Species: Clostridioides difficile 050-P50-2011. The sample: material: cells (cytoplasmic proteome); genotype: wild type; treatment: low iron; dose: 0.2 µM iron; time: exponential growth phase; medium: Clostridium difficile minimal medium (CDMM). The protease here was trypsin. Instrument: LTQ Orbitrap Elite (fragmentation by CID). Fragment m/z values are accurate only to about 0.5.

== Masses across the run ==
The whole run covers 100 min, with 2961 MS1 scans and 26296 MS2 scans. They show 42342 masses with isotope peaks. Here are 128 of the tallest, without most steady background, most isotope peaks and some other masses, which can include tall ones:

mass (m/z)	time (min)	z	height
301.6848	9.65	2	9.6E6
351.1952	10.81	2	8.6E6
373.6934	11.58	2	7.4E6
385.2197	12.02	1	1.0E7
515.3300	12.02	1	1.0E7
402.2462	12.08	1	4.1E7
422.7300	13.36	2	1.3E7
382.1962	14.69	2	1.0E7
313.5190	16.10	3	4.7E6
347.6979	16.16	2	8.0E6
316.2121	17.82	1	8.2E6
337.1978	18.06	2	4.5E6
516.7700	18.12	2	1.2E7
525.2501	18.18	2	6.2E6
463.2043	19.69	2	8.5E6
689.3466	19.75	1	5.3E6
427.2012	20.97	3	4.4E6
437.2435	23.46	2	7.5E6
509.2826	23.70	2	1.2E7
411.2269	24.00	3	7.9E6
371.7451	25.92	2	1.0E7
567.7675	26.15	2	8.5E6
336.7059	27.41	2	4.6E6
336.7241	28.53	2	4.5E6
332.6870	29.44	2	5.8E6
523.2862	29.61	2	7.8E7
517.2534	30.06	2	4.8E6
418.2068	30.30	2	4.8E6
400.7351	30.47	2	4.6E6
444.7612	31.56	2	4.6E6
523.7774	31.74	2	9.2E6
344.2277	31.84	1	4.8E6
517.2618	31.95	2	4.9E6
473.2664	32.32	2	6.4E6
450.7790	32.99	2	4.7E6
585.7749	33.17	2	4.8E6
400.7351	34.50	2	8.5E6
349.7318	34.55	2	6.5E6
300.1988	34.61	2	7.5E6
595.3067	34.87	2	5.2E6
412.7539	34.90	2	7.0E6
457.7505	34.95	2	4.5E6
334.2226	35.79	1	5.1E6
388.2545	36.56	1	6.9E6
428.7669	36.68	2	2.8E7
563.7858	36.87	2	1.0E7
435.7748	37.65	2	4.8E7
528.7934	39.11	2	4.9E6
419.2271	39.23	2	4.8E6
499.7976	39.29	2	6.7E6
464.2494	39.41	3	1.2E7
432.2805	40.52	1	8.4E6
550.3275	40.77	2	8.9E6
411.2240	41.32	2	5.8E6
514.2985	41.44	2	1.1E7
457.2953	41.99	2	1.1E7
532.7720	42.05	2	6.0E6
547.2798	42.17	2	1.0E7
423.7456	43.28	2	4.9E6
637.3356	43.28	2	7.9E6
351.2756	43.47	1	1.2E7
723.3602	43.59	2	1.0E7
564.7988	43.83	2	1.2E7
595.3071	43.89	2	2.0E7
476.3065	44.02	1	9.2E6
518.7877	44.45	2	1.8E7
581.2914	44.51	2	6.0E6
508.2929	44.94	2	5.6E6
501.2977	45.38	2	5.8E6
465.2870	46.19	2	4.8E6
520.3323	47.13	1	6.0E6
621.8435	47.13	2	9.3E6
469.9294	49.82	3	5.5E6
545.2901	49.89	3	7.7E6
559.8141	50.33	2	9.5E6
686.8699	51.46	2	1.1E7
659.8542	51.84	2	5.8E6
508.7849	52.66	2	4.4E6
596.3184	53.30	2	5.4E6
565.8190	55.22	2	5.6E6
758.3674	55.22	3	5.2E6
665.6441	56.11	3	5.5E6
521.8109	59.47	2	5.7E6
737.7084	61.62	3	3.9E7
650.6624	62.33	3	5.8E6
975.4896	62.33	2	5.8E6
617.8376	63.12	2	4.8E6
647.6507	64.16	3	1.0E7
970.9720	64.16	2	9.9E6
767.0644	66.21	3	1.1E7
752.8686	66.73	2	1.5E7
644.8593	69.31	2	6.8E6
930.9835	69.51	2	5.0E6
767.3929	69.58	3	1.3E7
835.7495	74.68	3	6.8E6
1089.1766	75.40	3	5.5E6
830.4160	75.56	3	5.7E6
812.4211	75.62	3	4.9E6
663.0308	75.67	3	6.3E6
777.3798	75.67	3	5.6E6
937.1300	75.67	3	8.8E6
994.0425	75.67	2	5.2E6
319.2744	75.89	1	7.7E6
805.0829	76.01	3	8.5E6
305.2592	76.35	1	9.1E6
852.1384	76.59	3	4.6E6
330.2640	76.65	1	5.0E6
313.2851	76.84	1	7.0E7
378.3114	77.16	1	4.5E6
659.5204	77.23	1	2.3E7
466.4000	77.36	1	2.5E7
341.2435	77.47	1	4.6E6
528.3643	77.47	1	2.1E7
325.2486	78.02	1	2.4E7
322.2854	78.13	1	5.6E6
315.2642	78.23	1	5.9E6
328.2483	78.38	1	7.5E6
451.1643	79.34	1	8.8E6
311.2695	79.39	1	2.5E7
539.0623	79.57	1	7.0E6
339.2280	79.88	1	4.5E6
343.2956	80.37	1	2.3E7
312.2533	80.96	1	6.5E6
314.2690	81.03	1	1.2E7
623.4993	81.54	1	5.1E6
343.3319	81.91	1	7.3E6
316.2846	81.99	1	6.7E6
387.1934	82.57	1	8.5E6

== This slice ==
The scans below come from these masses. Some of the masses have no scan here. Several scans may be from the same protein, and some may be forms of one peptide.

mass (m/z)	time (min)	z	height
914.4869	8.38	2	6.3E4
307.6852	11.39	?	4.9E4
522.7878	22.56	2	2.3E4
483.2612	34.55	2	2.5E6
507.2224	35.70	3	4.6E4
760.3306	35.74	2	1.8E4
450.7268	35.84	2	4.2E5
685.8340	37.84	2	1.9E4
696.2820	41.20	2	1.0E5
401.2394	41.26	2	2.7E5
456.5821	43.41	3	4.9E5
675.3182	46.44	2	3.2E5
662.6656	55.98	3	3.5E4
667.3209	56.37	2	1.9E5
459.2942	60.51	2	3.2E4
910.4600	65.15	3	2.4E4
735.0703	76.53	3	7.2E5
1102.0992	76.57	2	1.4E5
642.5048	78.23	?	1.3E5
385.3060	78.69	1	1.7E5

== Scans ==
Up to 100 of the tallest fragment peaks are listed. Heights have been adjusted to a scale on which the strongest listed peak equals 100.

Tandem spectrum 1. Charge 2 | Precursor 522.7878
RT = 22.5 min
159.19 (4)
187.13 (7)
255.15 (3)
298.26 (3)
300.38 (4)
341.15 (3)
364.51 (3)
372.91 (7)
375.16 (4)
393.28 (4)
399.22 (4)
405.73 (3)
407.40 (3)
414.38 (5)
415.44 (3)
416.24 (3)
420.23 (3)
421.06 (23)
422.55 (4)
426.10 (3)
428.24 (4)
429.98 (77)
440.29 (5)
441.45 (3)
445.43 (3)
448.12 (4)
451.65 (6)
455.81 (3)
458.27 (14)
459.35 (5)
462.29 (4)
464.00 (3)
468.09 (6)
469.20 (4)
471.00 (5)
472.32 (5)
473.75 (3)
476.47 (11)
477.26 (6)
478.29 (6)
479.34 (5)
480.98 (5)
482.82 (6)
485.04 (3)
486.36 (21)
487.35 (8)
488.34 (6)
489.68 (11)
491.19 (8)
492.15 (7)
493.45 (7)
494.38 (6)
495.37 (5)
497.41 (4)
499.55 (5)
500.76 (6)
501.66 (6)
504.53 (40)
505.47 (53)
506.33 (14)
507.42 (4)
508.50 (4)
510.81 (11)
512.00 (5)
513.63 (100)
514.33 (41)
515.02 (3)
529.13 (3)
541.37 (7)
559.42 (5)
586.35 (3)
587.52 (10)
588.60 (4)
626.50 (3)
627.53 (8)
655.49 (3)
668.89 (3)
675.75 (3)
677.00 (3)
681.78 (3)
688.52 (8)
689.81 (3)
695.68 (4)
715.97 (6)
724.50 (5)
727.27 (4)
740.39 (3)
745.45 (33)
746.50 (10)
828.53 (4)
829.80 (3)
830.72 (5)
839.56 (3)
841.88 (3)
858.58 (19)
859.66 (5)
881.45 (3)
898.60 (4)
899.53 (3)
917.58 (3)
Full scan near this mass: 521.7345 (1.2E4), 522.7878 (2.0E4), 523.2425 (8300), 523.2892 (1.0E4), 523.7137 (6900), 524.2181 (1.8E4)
Annotation:
precursor-H2O++ 513.63
y8++ 429.98
y7 745.45
y8-H2O++ 421.06
y4 486.36
y8 858.58
b5 458.27
y5 587.52
y7 M+1 746.50
y4 M+1 487.35
y6 688.52
b6-H2O 541.37
b2 187.13
b6 559.42
y8 M+1 859.66
b5 M+1 459.35
b5-H2O 440.29
b9 898.60
y5 M+1 588.60
b3 300.38
a2 159.19
Leading candidate: SVIGTTPNQK
Confidence: 95%
From: Large ribosomal subunit protein uL30 (rpmD, Q18CH8)

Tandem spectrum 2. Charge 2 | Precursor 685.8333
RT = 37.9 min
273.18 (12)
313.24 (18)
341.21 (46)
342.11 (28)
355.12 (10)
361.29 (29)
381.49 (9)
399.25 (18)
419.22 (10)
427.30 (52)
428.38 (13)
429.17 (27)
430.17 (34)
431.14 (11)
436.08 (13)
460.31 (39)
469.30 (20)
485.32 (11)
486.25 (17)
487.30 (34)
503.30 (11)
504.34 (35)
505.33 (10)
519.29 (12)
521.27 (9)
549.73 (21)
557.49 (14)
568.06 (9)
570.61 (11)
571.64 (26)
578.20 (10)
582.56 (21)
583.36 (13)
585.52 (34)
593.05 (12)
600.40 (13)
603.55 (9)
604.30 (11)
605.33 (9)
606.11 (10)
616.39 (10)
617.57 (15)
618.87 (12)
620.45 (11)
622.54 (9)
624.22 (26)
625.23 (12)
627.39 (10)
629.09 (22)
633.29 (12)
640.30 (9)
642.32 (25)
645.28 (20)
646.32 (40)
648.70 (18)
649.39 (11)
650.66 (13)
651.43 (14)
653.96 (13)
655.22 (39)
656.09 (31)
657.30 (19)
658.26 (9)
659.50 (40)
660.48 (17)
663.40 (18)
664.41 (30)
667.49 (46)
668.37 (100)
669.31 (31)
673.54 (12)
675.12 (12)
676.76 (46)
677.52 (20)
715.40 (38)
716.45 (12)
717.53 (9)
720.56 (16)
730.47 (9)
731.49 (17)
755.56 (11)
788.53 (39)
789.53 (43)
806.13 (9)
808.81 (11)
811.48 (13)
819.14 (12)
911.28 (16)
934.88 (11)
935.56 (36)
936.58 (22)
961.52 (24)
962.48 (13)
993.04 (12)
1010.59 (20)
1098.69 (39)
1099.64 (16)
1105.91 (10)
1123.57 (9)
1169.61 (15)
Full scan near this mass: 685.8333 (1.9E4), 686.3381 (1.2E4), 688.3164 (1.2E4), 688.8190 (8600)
Annotation:
precursor-H2O++ 676.76
y4 460.31
y10 1098.69
y8 788.53
y9 935.56
y11++ 585.52
y3 361.29
y9 M+1 936.58
y7 731.49
y10 M+1 1099.64
y11 1169.61
b3 273.18
y6 616.39
b4-NH3 419.22
b11 1123.57
b6 640.30
Leading candidate: NSAYM[+15.9949]GN[+0.9840]GVVLTK
Confidence: 85%
From: M18 family aminopeptidase (KRQ00_000751, A0A9P3YNI5)

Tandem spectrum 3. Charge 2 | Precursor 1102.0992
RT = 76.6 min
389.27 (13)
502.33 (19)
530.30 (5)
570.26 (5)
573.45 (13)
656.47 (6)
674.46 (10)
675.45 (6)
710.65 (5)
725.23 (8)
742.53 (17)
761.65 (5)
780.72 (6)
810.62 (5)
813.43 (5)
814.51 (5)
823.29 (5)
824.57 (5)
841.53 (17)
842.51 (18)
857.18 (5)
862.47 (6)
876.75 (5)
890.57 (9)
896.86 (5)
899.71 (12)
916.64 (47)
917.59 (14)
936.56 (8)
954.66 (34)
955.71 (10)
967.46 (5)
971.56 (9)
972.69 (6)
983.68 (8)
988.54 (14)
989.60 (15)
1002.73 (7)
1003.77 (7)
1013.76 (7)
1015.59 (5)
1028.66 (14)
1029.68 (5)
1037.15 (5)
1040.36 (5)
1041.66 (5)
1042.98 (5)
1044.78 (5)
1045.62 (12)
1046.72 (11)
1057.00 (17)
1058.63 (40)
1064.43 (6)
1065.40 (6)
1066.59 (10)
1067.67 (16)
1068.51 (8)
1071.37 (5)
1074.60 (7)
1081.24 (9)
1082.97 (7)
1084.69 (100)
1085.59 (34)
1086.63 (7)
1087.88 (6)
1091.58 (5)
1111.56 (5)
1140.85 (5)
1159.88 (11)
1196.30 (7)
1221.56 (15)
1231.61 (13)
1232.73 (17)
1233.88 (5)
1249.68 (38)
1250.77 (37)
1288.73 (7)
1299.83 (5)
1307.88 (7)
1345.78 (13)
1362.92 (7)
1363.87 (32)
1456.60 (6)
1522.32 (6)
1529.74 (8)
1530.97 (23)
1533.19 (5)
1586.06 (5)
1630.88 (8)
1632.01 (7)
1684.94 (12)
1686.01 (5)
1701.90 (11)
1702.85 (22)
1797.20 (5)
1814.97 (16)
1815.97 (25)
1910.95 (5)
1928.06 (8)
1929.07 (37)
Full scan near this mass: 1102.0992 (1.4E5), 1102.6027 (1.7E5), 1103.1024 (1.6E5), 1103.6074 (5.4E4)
Annotation:
y8 916.64
y11 1249.68
y11 M+1 1250.77
b9 954.66
y16-NH3 1815.97
y15-NH3 1702.85
y4 502.33
b8 841.53
b7 742.53
y11-NH3 1232.73
b17 1814.97
y8 M+1 917.59
y9-NH3 1028.66
y5 573.45
y11-H2O 1231.61
y12-NH3 1345.78
y3 389.27
y9 1045.62
b16-NH3 1684.94
b16 1701.90
b9 M+1 955.71
y6 674.46
b15 1630.88
b18 1928.06
b14 1529.74
b9-H2O 936.56
b15 M+1 1632.01
y12 1362.92
y6-H2O 656.47
a8 813.43
b16-NH3 M+1 1686.01
y9-NH3 M+1 1029.68
y11-NH3 M+1 1233.88
b18-NH3 1910.95
Leading candidate: VISALEEVIFGENQTALLTR
Confidence: 99%
From: DUF4132 domain-containing protein (CD630_03400, Q18D80)

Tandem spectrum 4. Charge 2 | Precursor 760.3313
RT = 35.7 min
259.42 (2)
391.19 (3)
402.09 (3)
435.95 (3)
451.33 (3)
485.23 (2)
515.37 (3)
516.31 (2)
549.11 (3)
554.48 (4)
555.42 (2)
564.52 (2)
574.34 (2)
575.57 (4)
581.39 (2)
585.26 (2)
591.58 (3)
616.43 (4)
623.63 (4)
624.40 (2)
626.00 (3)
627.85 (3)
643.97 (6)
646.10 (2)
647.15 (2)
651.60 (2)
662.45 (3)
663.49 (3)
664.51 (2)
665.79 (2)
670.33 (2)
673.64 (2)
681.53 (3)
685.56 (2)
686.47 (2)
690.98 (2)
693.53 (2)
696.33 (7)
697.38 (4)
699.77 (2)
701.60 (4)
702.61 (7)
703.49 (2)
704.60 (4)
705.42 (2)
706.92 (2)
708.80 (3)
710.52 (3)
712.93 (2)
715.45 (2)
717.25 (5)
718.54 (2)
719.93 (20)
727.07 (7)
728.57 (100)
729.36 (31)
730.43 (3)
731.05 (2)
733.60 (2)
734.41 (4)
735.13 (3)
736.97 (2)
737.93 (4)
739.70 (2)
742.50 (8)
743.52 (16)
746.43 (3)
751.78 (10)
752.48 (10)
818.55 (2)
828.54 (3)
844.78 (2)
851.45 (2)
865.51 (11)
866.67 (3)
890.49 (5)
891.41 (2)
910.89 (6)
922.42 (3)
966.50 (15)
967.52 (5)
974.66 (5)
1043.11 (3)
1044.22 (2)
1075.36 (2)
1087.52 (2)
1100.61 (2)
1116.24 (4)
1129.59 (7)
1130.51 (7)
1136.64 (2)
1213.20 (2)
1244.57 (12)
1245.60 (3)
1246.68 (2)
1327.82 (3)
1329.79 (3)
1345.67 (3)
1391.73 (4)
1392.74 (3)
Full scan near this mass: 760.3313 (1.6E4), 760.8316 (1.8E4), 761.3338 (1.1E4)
Annotation:
y8 966.50
y10 1244.57
y7 865.51
y9 1129.59
y8 M+1 967.52
y11 1391.73
y10 M+1 1245.60
y7 M+1 866.67
b11 1345.67
y11 M+1 1392.74
b3 391.19
b6 818.55
Leading candidate: KM[+15.9949]DYTYSGGYYR
Confidence: 90%
From: DUF4132 domain-containing protein (CD630_03400, Q18D80)

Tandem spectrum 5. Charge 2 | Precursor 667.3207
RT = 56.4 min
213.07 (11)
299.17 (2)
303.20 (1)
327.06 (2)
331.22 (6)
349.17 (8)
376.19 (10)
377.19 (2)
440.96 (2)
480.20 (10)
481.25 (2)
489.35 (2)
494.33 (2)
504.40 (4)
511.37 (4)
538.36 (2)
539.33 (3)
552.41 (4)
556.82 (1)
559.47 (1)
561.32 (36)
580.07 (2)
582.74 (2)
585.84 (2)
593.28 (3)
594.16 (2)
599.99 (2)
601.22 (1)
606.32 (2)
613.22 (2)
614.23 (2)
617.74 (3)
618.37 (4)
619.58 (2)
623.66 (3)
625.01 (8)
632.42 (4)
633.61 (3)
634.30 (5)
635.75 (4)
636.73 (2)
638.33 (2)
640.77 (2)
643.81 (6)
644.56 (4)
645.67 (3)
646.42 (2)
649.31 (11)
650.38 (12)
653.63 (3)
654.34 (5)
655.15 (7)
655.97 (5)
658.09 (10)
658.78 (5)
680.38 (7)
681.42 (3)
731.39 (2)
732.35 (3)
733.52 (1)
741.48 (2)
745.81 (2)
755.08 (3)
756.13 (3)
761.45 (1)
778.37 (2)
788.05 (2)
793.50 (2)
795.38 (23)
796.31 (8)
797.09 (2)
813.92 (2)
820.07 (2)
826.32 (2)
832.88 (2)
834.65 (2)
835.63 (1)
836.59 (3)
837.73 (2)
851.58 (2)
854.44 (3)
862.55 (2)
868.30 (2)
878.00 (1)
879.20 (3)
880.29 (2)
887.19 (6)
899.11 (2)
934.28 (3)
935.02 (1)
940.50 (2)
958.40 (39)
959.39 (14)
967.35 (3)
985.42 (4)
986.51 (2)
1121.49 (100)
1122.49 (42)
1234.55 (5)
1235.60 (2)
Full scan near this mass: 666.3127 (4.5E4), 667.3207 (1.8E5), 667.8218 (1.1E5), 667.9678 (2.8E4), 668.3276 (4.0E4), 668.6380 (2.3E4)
Annotation:
y9 1121.49
y9 M+1 1122.49
y8 958.40
y9++ 561.32
y7 795.38
y8 M+1 959.39
b2 213.07
b3 376.19
y4 480.20
precursor-H2O++ 658.09
y3 349.17
y7 M+1 796.31
y6 680.38
y3-H2O 331.22
b5 654.34
y10 1234.55
b8 985.42
a4 511.37
y5 593.28
y10++ 617.74
b7 854.44
y6 M+1 681.42
b8-H2O 967.35
b4 539.33
b8 M+1 986.51
y10 M+1 1235.60
b3 M+1 377.19
y5 M+1 594.16
y4 M+1 481.25
Leading candidate: VLYYDSIMSDK
Confidence: 99%
From: DUF4132 domain-containing protein (CD630_03400, Q18D80)

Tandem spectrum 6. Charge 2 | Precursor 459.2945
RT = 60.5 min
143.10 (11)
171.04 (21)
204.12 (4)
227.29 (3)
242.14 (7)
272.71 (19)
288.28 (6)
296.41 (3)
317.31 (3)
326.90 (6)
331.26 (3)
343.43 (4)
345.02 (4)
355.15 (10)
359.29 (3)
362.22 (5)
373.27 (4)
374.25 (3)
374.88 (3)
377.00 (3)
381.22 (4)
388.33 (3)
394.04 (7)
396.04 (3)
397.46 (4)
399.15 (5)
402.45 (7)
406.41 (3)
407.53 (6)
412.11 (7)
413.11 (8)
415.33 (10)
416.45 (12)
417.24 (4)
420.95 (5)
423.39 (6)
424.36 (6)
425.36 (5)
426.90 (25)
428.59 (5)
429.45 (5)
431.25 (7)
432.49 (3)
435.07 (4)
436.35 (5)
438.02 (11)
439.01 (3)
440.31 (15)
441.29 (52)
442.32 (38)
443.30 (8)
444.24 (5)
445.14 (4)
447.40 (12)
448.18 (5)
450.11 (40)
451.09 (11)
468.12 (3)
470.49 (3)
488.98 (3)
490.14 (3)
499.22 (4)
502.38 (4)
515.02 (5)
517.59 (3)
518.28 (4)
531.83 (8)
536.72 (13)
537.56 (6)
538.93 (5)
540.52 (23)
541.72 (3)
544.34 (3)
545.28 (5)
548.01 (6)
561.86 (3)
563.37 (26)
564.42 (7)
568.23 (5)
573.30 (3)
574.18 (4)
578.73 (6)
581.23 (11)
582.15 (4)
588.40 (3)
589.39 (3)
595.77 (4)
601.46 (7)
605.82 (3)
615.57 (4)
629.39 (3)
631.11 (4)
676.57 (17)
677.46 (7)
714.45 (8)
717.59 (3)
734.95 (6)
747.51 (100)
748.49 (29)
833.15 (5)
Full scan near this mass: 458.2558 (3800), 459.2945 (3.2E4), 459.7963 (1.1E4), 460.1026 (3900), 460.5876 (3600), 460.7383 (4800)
Annotation:
y7 747.51
precursor-H2O++ 450.11
y7 M+1 748.49
y5 563.37
b2 171.04
y6 676.57
y4 416.45
a2 143.10
b4 355.15
b7 714.45
y6 M+1 677.46
y5 M+1 564.42
b3 242.14
b6 601.46
y2 204.12
b5 502.38
y3 317.31
Leading candidate: AVALFVIGK
Confidence: 99%
From: M18 family aminopeptidase (KRQ00_000751, A0A9P3YNI5)

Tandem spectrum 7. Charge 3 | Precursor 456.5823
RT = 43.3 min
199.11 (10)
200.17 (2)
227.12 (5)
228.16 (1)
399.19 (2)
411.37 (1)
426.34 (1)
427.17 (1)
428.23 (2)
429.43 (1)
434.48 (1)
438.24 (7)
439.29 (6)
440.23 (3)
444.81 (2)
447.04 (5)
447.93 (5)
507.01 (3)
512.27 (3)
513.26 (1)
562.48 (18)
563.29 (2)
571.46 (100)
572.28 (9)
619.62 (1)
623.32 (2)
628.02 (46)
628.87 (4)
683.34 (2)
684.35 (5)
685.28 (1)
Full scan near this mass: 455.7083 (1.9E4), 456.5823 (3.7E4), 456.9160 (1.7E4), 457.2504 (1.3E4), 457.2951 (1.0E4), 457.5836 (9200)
Annotation:
y9++ 571.46
y10++ 628.02
y9-H2O++ 562.48
a2 199.11
b2 227.12
y8++ 507.01
Leading candidate: IIENFKNNFTK
Confidence: 80%
From: DUF4132 domain-containing protein (CD630_03400, Q18D80), if the peptide is right

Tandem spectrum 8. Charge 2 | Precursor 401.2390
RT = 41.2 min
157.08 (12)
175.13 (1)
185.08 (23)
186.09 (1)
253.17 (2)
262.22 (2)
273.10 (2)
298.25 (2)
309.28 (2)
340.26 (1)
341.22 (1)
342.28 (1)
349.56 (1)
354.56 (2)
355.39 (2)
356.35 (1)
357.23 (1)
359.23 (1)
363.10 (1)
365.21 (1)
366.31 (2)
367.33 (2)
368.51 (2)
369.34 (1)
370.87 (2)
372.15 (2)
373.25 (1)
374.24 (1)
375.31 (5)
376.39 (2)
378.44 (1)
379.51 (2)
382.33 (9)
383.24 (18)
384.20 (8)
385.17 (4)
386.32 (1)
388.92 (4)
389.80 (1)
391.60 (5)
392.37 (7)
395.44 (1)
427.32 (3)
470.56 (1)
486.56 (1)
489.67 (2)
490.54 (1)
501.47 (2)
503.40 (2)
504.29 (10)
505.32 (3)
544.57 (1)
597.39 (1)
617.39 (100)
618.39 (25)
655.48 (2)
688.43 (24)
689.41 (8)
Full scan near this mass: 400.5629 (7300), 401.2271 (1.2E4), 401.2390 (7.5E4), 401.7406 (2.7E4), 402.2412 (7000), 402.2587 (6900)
Annotation:
y5 617.39
y5 M+1 618.39
y6 688.43
b2 185.08
a2 157.08
y4 504.29
y6 M+1 689.41
precursor-H2O++ 392.37
y3 375.31
b4 427.32
y4 M+1 505.32
y5++ 309.28
b3 298.25
b6 655.48
Leading candidate: IALEIDK
Confidence: 99%
From: DUF4132 domain-containing protein (CD630_03400, Q18D80)

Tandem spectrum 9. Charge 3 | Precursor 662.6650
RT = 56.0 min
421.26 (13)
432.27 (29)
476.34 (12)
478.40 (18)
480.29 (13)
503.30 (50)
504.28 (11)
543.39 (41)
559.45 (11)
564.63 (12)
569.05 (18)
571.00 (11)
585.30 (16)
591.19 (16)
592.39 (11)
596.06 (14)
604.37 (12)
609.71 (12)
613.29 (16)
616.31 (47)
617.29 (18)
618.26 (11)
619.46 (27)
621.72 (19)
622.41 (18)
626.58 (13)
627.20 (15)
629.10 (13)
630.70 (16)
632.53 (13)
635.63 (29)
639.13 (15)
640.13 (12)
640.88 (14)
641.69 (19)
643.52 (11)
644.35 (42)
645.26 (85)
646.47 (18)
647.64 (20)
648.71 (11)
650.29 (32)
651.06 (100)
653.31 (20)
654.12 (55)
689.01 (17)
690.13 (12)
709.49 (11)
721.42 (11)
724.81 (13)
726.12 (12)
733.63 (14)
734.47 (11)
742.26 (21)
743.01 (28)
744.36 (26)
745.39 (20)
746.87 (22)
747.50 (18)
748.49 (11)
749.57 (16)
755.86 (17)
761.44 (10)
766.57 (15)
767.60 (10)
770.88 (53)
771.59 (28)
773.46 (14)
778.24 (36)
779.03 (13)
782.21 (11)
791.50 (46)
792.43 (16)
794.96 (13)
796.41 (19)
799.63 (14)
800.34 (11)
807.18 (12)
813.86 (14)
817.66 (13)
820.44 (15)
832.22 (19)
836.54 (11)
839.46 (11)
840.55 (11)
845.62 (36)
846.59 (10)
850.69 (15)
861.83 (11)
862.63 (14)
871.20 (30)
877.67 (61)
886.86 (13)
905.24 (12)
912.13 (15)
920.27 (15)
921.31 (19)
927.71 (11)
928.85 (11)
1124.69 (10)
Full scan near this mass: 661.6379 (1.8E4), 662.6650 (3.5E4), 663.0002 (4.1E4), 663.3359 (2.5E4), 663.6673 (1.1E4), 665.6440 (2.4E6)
Annotation:
b6-NH3 645.26
y5 503.30
y6 616.31
b6-H2O 644.35
b14++ 778.24
y8 845.62
b16++ 871.20
y4 432.27
y11++ 619.46
y7 744.36
y6 M+1 617.29
y10++ 569.05
y14++ 755.86
b5 591.19
b4 476.34
y5 M+1 504.28
y8 M+1 846.59
Leading candidate: ITNFDASTYQTQIAGEVK
Confidence: 99%
From: 3-oxoacyl-[acyl-carrier-protein] synthase II (fabF_1, A0A381I9N7)

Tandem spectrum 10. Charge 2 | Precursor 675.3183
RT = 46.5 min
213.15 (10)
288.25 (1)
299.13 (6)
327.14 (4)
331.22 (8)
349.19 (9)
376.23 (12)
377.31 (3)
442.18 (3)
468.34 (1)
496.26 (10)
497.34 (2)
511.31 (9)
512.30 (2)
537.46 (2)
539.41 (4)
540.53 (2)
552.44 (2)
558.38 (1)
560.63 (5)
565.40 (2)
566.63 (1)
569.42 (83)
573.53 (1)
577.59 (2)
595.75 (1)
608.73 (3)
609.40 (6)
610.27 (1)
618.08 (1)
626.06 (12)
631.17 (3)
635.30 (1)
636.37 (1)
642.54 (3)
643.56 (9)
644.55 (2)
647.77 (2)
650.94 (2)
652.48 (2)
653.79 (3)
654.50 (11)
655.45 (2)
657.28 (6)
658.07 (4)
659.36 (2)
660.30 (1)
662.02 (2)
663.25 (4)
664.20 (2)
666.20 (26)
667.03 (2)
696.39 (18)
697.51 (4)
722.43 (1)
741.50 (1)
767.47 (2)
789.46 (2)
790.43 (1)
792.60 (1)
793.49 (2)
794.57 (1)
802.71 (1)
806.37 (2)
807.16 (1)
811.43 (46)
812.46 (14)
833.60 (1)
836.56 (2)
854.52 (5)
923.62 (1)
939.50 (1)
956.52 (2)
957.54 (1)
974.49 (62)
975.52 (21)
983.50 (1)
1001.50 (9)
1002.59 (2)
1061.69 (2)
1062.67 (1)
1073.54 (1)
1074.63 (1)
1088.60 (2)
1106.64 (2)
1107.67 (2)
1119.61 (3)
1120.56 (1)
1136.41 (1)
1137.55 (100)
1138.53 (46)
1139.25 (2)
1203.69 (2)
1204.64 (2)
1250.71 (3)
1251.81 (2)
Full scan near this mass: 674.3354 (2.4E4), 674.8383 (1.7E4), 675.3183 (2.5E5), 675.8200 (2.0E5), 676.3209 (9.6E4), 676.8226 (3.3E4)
Relative to scan 5, this peptide measures about 16.00 Da heavier. Recurring here: that scan's b2, b3, b4, b5, b7 and y3. Moved by the same mass: that scan's b8 to 1001.50, y4 to 496.26, y5 to 609.40, y6 to 696.39, y7 to 811.43.
Annotation:
y9 1137.55
y9++ 569.42
y8 974.49
y7 811.43
y9 M+1 1138.53
precursor-H2O++ 666.20
y8 M+1 975.52
y6 696.39
y7 M+1 812.46
y10++ 626.06
b3 376.23
b5 654.50
b2 213.15
y4 496.26
y3 349.19
b8 1001.50
a4 511.31
y3-H2O 331.22
y5 609.40
b7 854.52
y6 M+1 697.51
b4 539.41
b3 M+1 377.31
y10 1250.71
y9-H2O 1119.61
y7-H2O 793.49
y8-H2O 956.52
b8 M+1 1002.59
y10 M+1 1251.81
b10 1203.69
y4 M+1 497.34
b5 M+1 655.45
b4 M+1 540.53
y8-H2O M+1 957.54
y5 M+1 610.27
y7-H2O M+1 794.57
Leading candidate: VLYYDSIM[+15.9949]SDK
Confidence: 99%
From: DUF4132 domain-containing protein (CD630_03400, Q18D80)

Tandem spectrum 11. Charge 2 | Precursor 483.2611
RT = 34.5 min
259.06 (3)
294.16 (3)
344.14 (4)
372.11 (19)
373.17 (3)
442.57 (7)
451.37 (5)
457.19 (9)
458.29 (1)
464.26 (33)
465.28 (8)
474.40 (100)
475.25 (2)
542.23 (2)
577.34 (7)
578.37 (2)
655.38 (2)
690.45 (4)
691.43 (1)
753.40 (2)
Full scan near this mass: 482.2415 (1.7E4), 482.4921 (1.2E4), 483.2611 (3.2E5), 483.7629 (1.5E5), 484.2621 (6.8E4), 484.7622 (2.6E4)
Annotation:
precursor-H2O++ 474.40
y4 464.26
b3-NH3 372.11
y4 M+1 465.28
y5 577.34
y6 690.45
y2 294.16
b3-NH3 M+1 373.17
b2-NH3 259.06
y5 M+1 578.37
y6 M+1 691.43
Leading candidate: QM[+15.9949]IIGIM[+15.9949]K
Confidence: 99%
From: DUF4132 domain-containing protein (CD630_03400, Q18D80)

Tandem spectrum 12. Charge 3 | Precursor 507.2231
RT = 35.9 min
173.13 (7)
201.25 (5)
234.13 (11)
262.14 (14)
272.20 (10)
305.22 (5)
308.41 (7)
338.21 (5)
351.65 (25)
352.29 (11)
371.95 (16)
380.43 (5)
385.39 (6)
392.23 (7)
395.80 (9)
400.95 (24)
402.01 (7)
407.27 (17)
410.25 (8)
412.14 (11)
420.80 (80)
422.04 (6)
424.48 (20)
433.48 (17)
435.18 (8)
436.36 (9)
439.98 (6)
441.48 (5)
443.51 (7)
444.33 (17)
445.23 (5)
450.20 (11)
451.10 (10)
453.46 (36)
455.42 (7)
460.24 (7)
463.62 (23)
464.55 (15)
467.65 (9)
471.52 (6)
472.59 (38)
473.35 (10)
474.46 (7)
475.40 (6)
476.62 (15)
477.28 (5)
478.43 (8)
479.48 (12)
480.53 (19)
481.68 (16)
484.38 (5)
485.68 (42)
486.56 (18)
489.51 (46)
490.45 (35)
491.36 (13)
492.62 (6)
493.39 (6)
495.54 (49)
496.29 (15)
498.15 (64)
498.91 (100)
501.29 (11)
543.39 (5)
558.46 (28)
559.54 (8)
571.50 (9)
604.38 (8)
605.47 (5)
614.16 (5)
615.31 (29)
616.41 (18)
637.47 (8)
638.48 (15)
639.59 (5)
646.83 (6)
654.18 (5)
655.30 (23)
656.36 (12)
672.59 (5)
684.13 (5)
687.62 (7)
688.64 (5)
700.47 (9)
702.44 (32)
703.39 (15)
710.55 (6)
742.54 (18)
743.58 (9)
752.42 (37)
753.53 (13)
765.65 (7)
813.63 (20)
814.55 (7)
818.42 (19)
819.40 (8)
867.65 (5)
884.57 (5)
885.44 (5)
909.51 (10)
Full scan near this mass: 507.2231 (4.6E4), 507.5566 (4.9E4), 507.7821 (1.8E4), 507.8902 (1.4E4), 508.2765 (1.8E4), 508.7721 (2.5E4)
Annotation:
b7++ 453.46
y6 702.44
y5 615.31
y4 558.46
y6++ 351.65
b5 655.30
b6 818.42
y7++ 433.48
y6 M+1 703.39
b5 M+1 656.36
y3 501.29
y4 M+1 559.54
b6 M+1 819.40
y2 338.21
Leading candidate: KM[+15.9949]DYTYSGGYYR
Confidence: 90%
From: DUF4132 domain-containing protein (CD630_03400, Q18D80)

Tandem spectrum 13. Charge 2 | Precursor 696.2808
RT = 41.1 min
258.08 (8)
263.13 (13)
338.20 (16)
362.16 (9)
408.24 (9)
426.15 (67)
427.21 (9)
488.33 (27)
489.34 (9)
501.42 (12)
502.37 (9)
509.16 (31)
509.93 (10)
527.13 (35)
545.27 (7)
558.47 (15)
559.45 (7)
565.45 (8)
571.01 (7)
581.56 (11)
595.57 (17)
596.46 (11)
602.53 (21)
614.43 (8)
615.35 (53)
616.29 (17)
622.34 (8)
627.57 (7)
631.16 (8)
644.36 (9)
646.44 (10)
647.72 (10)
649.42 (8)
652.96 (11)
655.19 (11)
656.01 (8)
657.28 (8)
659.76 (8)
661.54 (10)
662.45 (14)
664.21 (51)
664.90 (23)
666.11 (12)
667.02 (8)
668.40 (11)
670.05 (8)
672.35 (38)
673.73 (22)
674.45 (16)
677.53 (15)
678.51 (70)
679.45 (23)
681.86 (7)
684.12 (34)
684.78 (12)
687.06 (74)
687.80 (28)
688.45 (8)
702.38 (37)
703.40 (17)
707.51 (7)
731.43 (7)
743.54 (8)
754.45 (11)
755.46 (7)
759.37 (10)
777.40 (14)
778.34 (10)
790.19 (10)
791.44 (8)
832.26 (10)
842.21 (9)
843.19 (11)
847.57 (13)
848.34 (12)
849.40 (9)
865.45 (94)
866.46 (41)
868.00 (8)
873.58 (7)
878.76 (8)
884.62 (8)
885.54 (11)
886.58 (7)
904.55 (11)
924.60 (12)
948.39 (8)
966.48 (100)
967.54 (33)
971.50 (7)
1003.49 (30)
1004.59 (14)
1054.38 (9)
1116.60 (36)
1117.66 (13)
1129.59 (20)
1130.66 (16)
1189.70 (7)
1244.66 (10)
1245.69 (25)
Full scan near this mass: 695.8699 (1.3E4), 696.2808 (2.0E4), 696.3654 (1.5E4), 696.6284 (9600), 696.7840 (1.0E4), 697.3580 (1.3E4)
Against scan 12, the neutral mass is about 128.10 Da lighter. Recurring here: that scan's y2, y3, y5 and y6. Shifted by that mass: scan 12's b5 to 527.13 (b4 here).
Annotation:
y8 966.48
y7 865.45
precursor-H2O++ 687.06
b3 426.15
y5 615.35
y7 M+1 866.46
b5-H2O 672.35
y6 702.38
b4 527.13
y8 M+1 967.54
b4-H2O 509.16
y9 1129.59
y5 M+1 616.29
y6 M+1 703.40
y2 338.20
y9 M+1 1130.66
b6 777.40
b2 263.13
y3 501.42
b6-H2O 759.37
y10 1244.66
b3-H2O 408.24
b3 M+1 427.21
b9 1054.38
y9++ 565.45
y8-H2O 948.39
Leading candidate: M[+15.9949]DYTYSGGYYR
Confidence: 99%
From: DUF4132 domain-containing protein (CD630_03400, Q18D80)

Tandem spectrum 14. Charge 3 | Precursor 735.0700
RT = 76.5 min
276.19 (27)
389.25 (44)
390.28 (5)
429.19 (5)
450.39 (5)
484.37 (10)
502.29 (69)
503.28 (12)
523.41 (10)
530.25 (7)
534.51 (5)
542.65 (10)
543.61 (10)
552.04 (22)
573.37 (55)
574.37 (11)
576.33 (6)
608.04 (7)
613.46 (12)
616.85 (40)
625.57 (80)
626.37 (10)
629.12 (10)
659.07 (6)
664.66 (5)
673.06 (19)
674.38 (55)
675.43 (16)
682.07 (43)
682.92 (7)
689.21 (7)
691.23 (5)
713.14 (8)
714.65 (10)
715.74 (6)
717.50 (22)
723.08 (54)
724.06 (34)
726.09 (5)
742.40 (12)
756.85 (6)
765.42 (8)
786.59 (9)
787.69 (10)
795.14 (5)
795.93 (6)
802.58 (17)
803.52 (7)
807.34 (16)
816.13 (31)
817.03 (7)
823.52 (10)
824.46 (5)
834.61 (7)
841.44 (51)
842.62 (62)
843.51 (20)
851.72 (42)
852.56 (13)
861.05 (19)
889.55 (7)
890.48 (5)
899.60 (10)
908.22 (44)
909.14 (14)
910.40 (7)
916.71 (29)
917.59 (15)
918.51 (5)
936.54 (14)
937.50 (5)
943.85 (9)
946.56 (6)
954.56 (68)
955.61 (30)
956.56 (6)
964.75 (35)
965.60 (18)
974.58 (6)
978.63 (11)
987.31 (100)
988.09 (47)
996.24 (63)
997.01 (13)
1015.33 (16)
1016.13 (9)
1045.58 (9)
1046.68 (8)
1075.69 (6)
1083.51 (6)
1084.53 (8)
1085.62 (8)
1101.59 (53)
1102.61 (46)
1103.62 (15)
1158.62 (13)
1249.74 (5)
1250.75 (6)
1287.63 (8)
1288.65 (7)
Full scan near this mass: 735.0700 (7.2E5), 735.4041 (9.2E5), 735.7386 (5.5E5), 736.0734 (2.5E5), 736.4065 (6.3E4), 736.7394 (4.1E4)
The same neutral mass as scan 3, at another charge and at about the same time. The peaks in common include scan 3's b8, b9, y3, y4, y5, y6, y9 and y11.
Annotation:
y11++ 625.57
y4 502.29
b9 954.56
y18++ 996.24
b16-H2O++ 842.62
y6 674.38
y5 573.37
b10 1101.59
b8 841.44
y3 389.25
b17++ 908.22
y12++ 682.07
b16++ 851.72
b18++ 964.75
b15++ 816.13
b9 M+1 955.61
y2 276.19
y10++ 552.04
y12-H2O++ 673.06
y7 802.58
b19++ 1015.33
y6 M+1 675.43
b9-H2O 936.54
b11 1158.62
b7 742.40
y4 M+1 503.28
b6 613.46
y5 M+1 574.37
b8-H2O 823.52
b5 or y4-H2O 484.37
y9++ 523.41
y9 1045.58
b12 1287.63
y10-H2O 1084.53
b14++ 765.42
b12 M+1 1288.65
y7 M+1 803.52
y14++ 795.93
b8-H2O M+1 824.46
y11 1249.74
b9-H2O M+1 937.50
y3 M+1 390.28
Leading candidate: VISALEEVIFGENQTALLTR
Confidence: 99%
From: DUF4132 domain-containing protein (CD630_03400, Q18D80)

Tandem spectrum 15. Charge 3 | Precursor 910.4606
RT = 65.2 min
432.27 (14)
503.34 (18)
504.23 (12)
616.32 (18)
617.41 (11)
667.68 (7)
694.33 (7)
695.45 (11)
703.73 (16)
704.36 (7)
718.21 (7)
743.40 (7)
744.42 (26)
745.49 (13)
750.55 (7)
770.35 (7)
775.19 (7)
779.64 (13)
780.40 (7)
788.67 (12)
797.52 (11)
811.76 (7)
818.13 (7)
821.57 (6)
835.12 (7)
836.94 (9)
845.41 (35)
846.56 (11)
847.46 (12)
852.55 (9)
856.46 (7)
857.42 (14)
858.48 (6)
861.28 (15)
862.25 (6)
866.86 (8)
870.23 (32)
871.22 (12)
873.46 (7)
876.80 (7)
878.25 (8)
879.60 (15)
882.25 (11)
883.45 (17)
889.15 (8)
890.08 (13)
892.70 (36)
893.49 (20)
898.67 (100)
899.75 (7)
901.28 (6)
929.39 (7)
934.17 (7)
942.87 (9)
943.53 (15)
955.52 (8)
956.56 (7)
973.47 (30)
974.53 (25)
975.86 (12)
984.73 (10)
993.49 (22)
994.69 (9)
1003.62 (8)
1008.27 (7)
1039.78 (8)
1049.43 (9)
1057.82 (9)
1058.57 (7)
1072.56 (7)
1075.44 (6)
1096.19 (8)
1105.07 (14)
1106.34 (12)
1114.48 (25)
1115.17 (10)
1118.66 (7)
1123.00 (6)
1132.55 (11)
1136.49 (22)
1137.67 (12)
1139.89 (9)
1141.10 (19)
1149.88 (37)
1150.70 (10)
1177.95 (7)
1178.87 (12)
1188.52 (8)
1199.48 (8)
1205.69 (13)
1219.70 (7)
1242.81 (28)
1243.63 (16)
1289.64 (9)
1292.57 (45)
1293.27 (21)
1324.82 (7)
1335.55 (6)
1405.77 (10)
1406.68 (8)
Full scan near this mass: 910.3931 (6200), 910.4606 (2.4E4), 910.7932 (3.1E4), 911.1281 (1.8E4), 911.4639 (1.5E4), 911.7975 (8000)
Against scan 9, the neutral mass is about 743.39 Da heavier. Shared peaks include that scan's y4, y5 and y8. Shifted by that mass, divided by the ion's charge: that scan's b14++ to 1149.88 (b22++ here), b16++ to 1242.81 (b24++ here).
Annotation:
b25++ 1292.57
b22++ 1149.88
y8 845.41
y9 973.47
b24++ 1242.81
y7 or b8 744.42
b19++ or y18++ 993.49
y10 1136.49
y24++ 1293.27
y6 or b7 616.32
y5 503.34
y4 432.27
b9 857.42
b21-H2O++ 1105.07
y10 M+1 1137.67
y8 M+1 846.56
b16++ 797.52
b14 1405.77
y20++ 1115.17
y19++ or b20++ 1057.82
b18++ 942.87
b14 M+1 1406.68
y9-H2O 955.52
y10-H2O 1118.66
b11 1072.56
y12 1324.82
b9 M+1 858.48
Leading candidate: SGVSGIDKITNFDASTYQTQIAGEVK
Confidence: 99%
From: 3-oxoacyl-[acyl-carrier-protein] synthase II (fabF_1, A0A381I9N7)

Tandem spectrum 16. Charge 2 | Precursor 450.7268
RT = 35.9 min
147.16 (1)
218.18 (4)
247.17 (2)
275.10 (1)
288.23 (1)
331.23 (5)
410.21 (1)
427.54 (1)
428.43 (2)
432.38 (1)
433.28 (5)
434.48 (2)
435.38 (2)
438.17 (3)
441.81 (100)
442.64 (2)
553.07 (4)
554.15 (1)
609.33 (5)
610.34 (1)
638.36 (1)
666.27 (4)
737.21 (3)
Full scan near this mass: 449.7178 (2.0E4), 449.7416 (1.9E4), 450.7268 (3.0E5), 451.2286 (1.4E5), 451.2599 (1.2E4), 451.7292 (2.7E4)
Annotation:
precursor-H2O++ 441.81
y5 609.33
y3 331.23
b4-NH3 553.07
b5-NH3 666.27
y2 218.18
b6-NH3 737.21
b3-NH3 438.17
y4-H2O 428.43
y5 M+1 610.34
b4-NH3 M+1 554.15
Leading candidate: QYYDLAK
Confidence: 99%
From: DUF4132 domain-containing protein (CD630_03400, Q18D80)

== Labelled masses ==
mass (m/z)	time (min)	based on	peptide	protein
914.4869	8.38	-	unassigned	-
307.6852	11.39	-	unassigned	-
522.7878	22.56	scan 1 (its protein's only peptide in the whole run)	SVIGTTPNQK	rpmD (rests on one peptide)
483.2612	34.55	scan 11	QM[+15.9949]IIGIM[+15.9949]K	DUF4132 domain-containing protein (Q18D80)
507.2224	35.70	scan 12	KM[+15.9949]DYTYSGGYYR	DUF4132 domain-containing protein (Q18D80)
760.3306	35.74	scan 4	KM[+15.9949]DYTYSGGYYR	DUF4132 domain-containing protein (Q18D80)
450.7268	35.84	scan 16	QYYDLAK	DUF4132 domain-containing protein (Q18D80)
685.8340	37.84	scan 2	NSAYM[+15.9949]GN[+0.9840]GVVLTK	M18 family aminopeptidase (A0A9P3YNI5)
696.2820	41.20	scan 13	M[+15.9949]DYTYSGGYYR	DUF4132 domain-containing protein (Q18D80)
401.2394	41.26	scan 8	IALEIDK	DUF4132 domain-containing protein (Q18D80)
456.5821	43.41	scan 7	IIENFKNNFTK (uncertain)	DUF4132 domain-containing protein (Q18D80), if the peptide is right
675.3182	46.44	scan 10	VLYYDSIM[+15.9949]SDK	DUF4132 domain-containing protein (Q18D80)
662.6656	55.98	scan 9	ITNFDASTYQTQIAGEVK	3-oxoacyl-[acyl-carrier-protein] synthase II (A0A381I9N7)
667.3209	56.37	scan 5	VLYYDSIMSDK	DUF4132 domain-containing protein (Q18D80)
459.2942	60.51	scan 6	AVALFVIGK	M18 family aminopeptidase (A0A9P3YNI5)
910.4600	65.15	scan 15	SGVSGIDKITNFDASTYQTQIAGEVK	3-oxoacyl-[acyl-carrier-protein] synthase II (A0A381I9N7)
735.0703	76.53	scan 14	VISALEEVIFGENQTALLTR	DUF4132 domain-containing protein (Q18D80)
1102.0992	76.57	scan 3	VISALEEVIFGENQTALLTR	DUF4132 domain-containing protein (Q18D80)
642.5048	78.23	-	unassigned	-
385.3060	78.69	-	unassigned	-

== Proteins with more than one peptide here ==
- Scans 2 and 6: 2 peptides of M18 family aminopeptidase (KRQ00_000751, A0A9P3YNI5). These scans cover residues 82-90 and 356-368 of its 464 residues.
- Scans 3, 4, 5, 8, 10, 11, 12, 13, 14 and 16: 7 peptides of DUF4132 domain-containing protein (CD630_03400, Q18D80). These scans cover residues 28-34, 103-114, 156-173 and 178-205 of its 1685 residues. Scan 7 may belong here too.
- Scans 9 and 15: 2 peptides of 3-oxoacyl-[acyl-carrier-protein] synthase II (fabF_1, A0A381I9N7). These scans cover residues 29-54 of its 155 residues.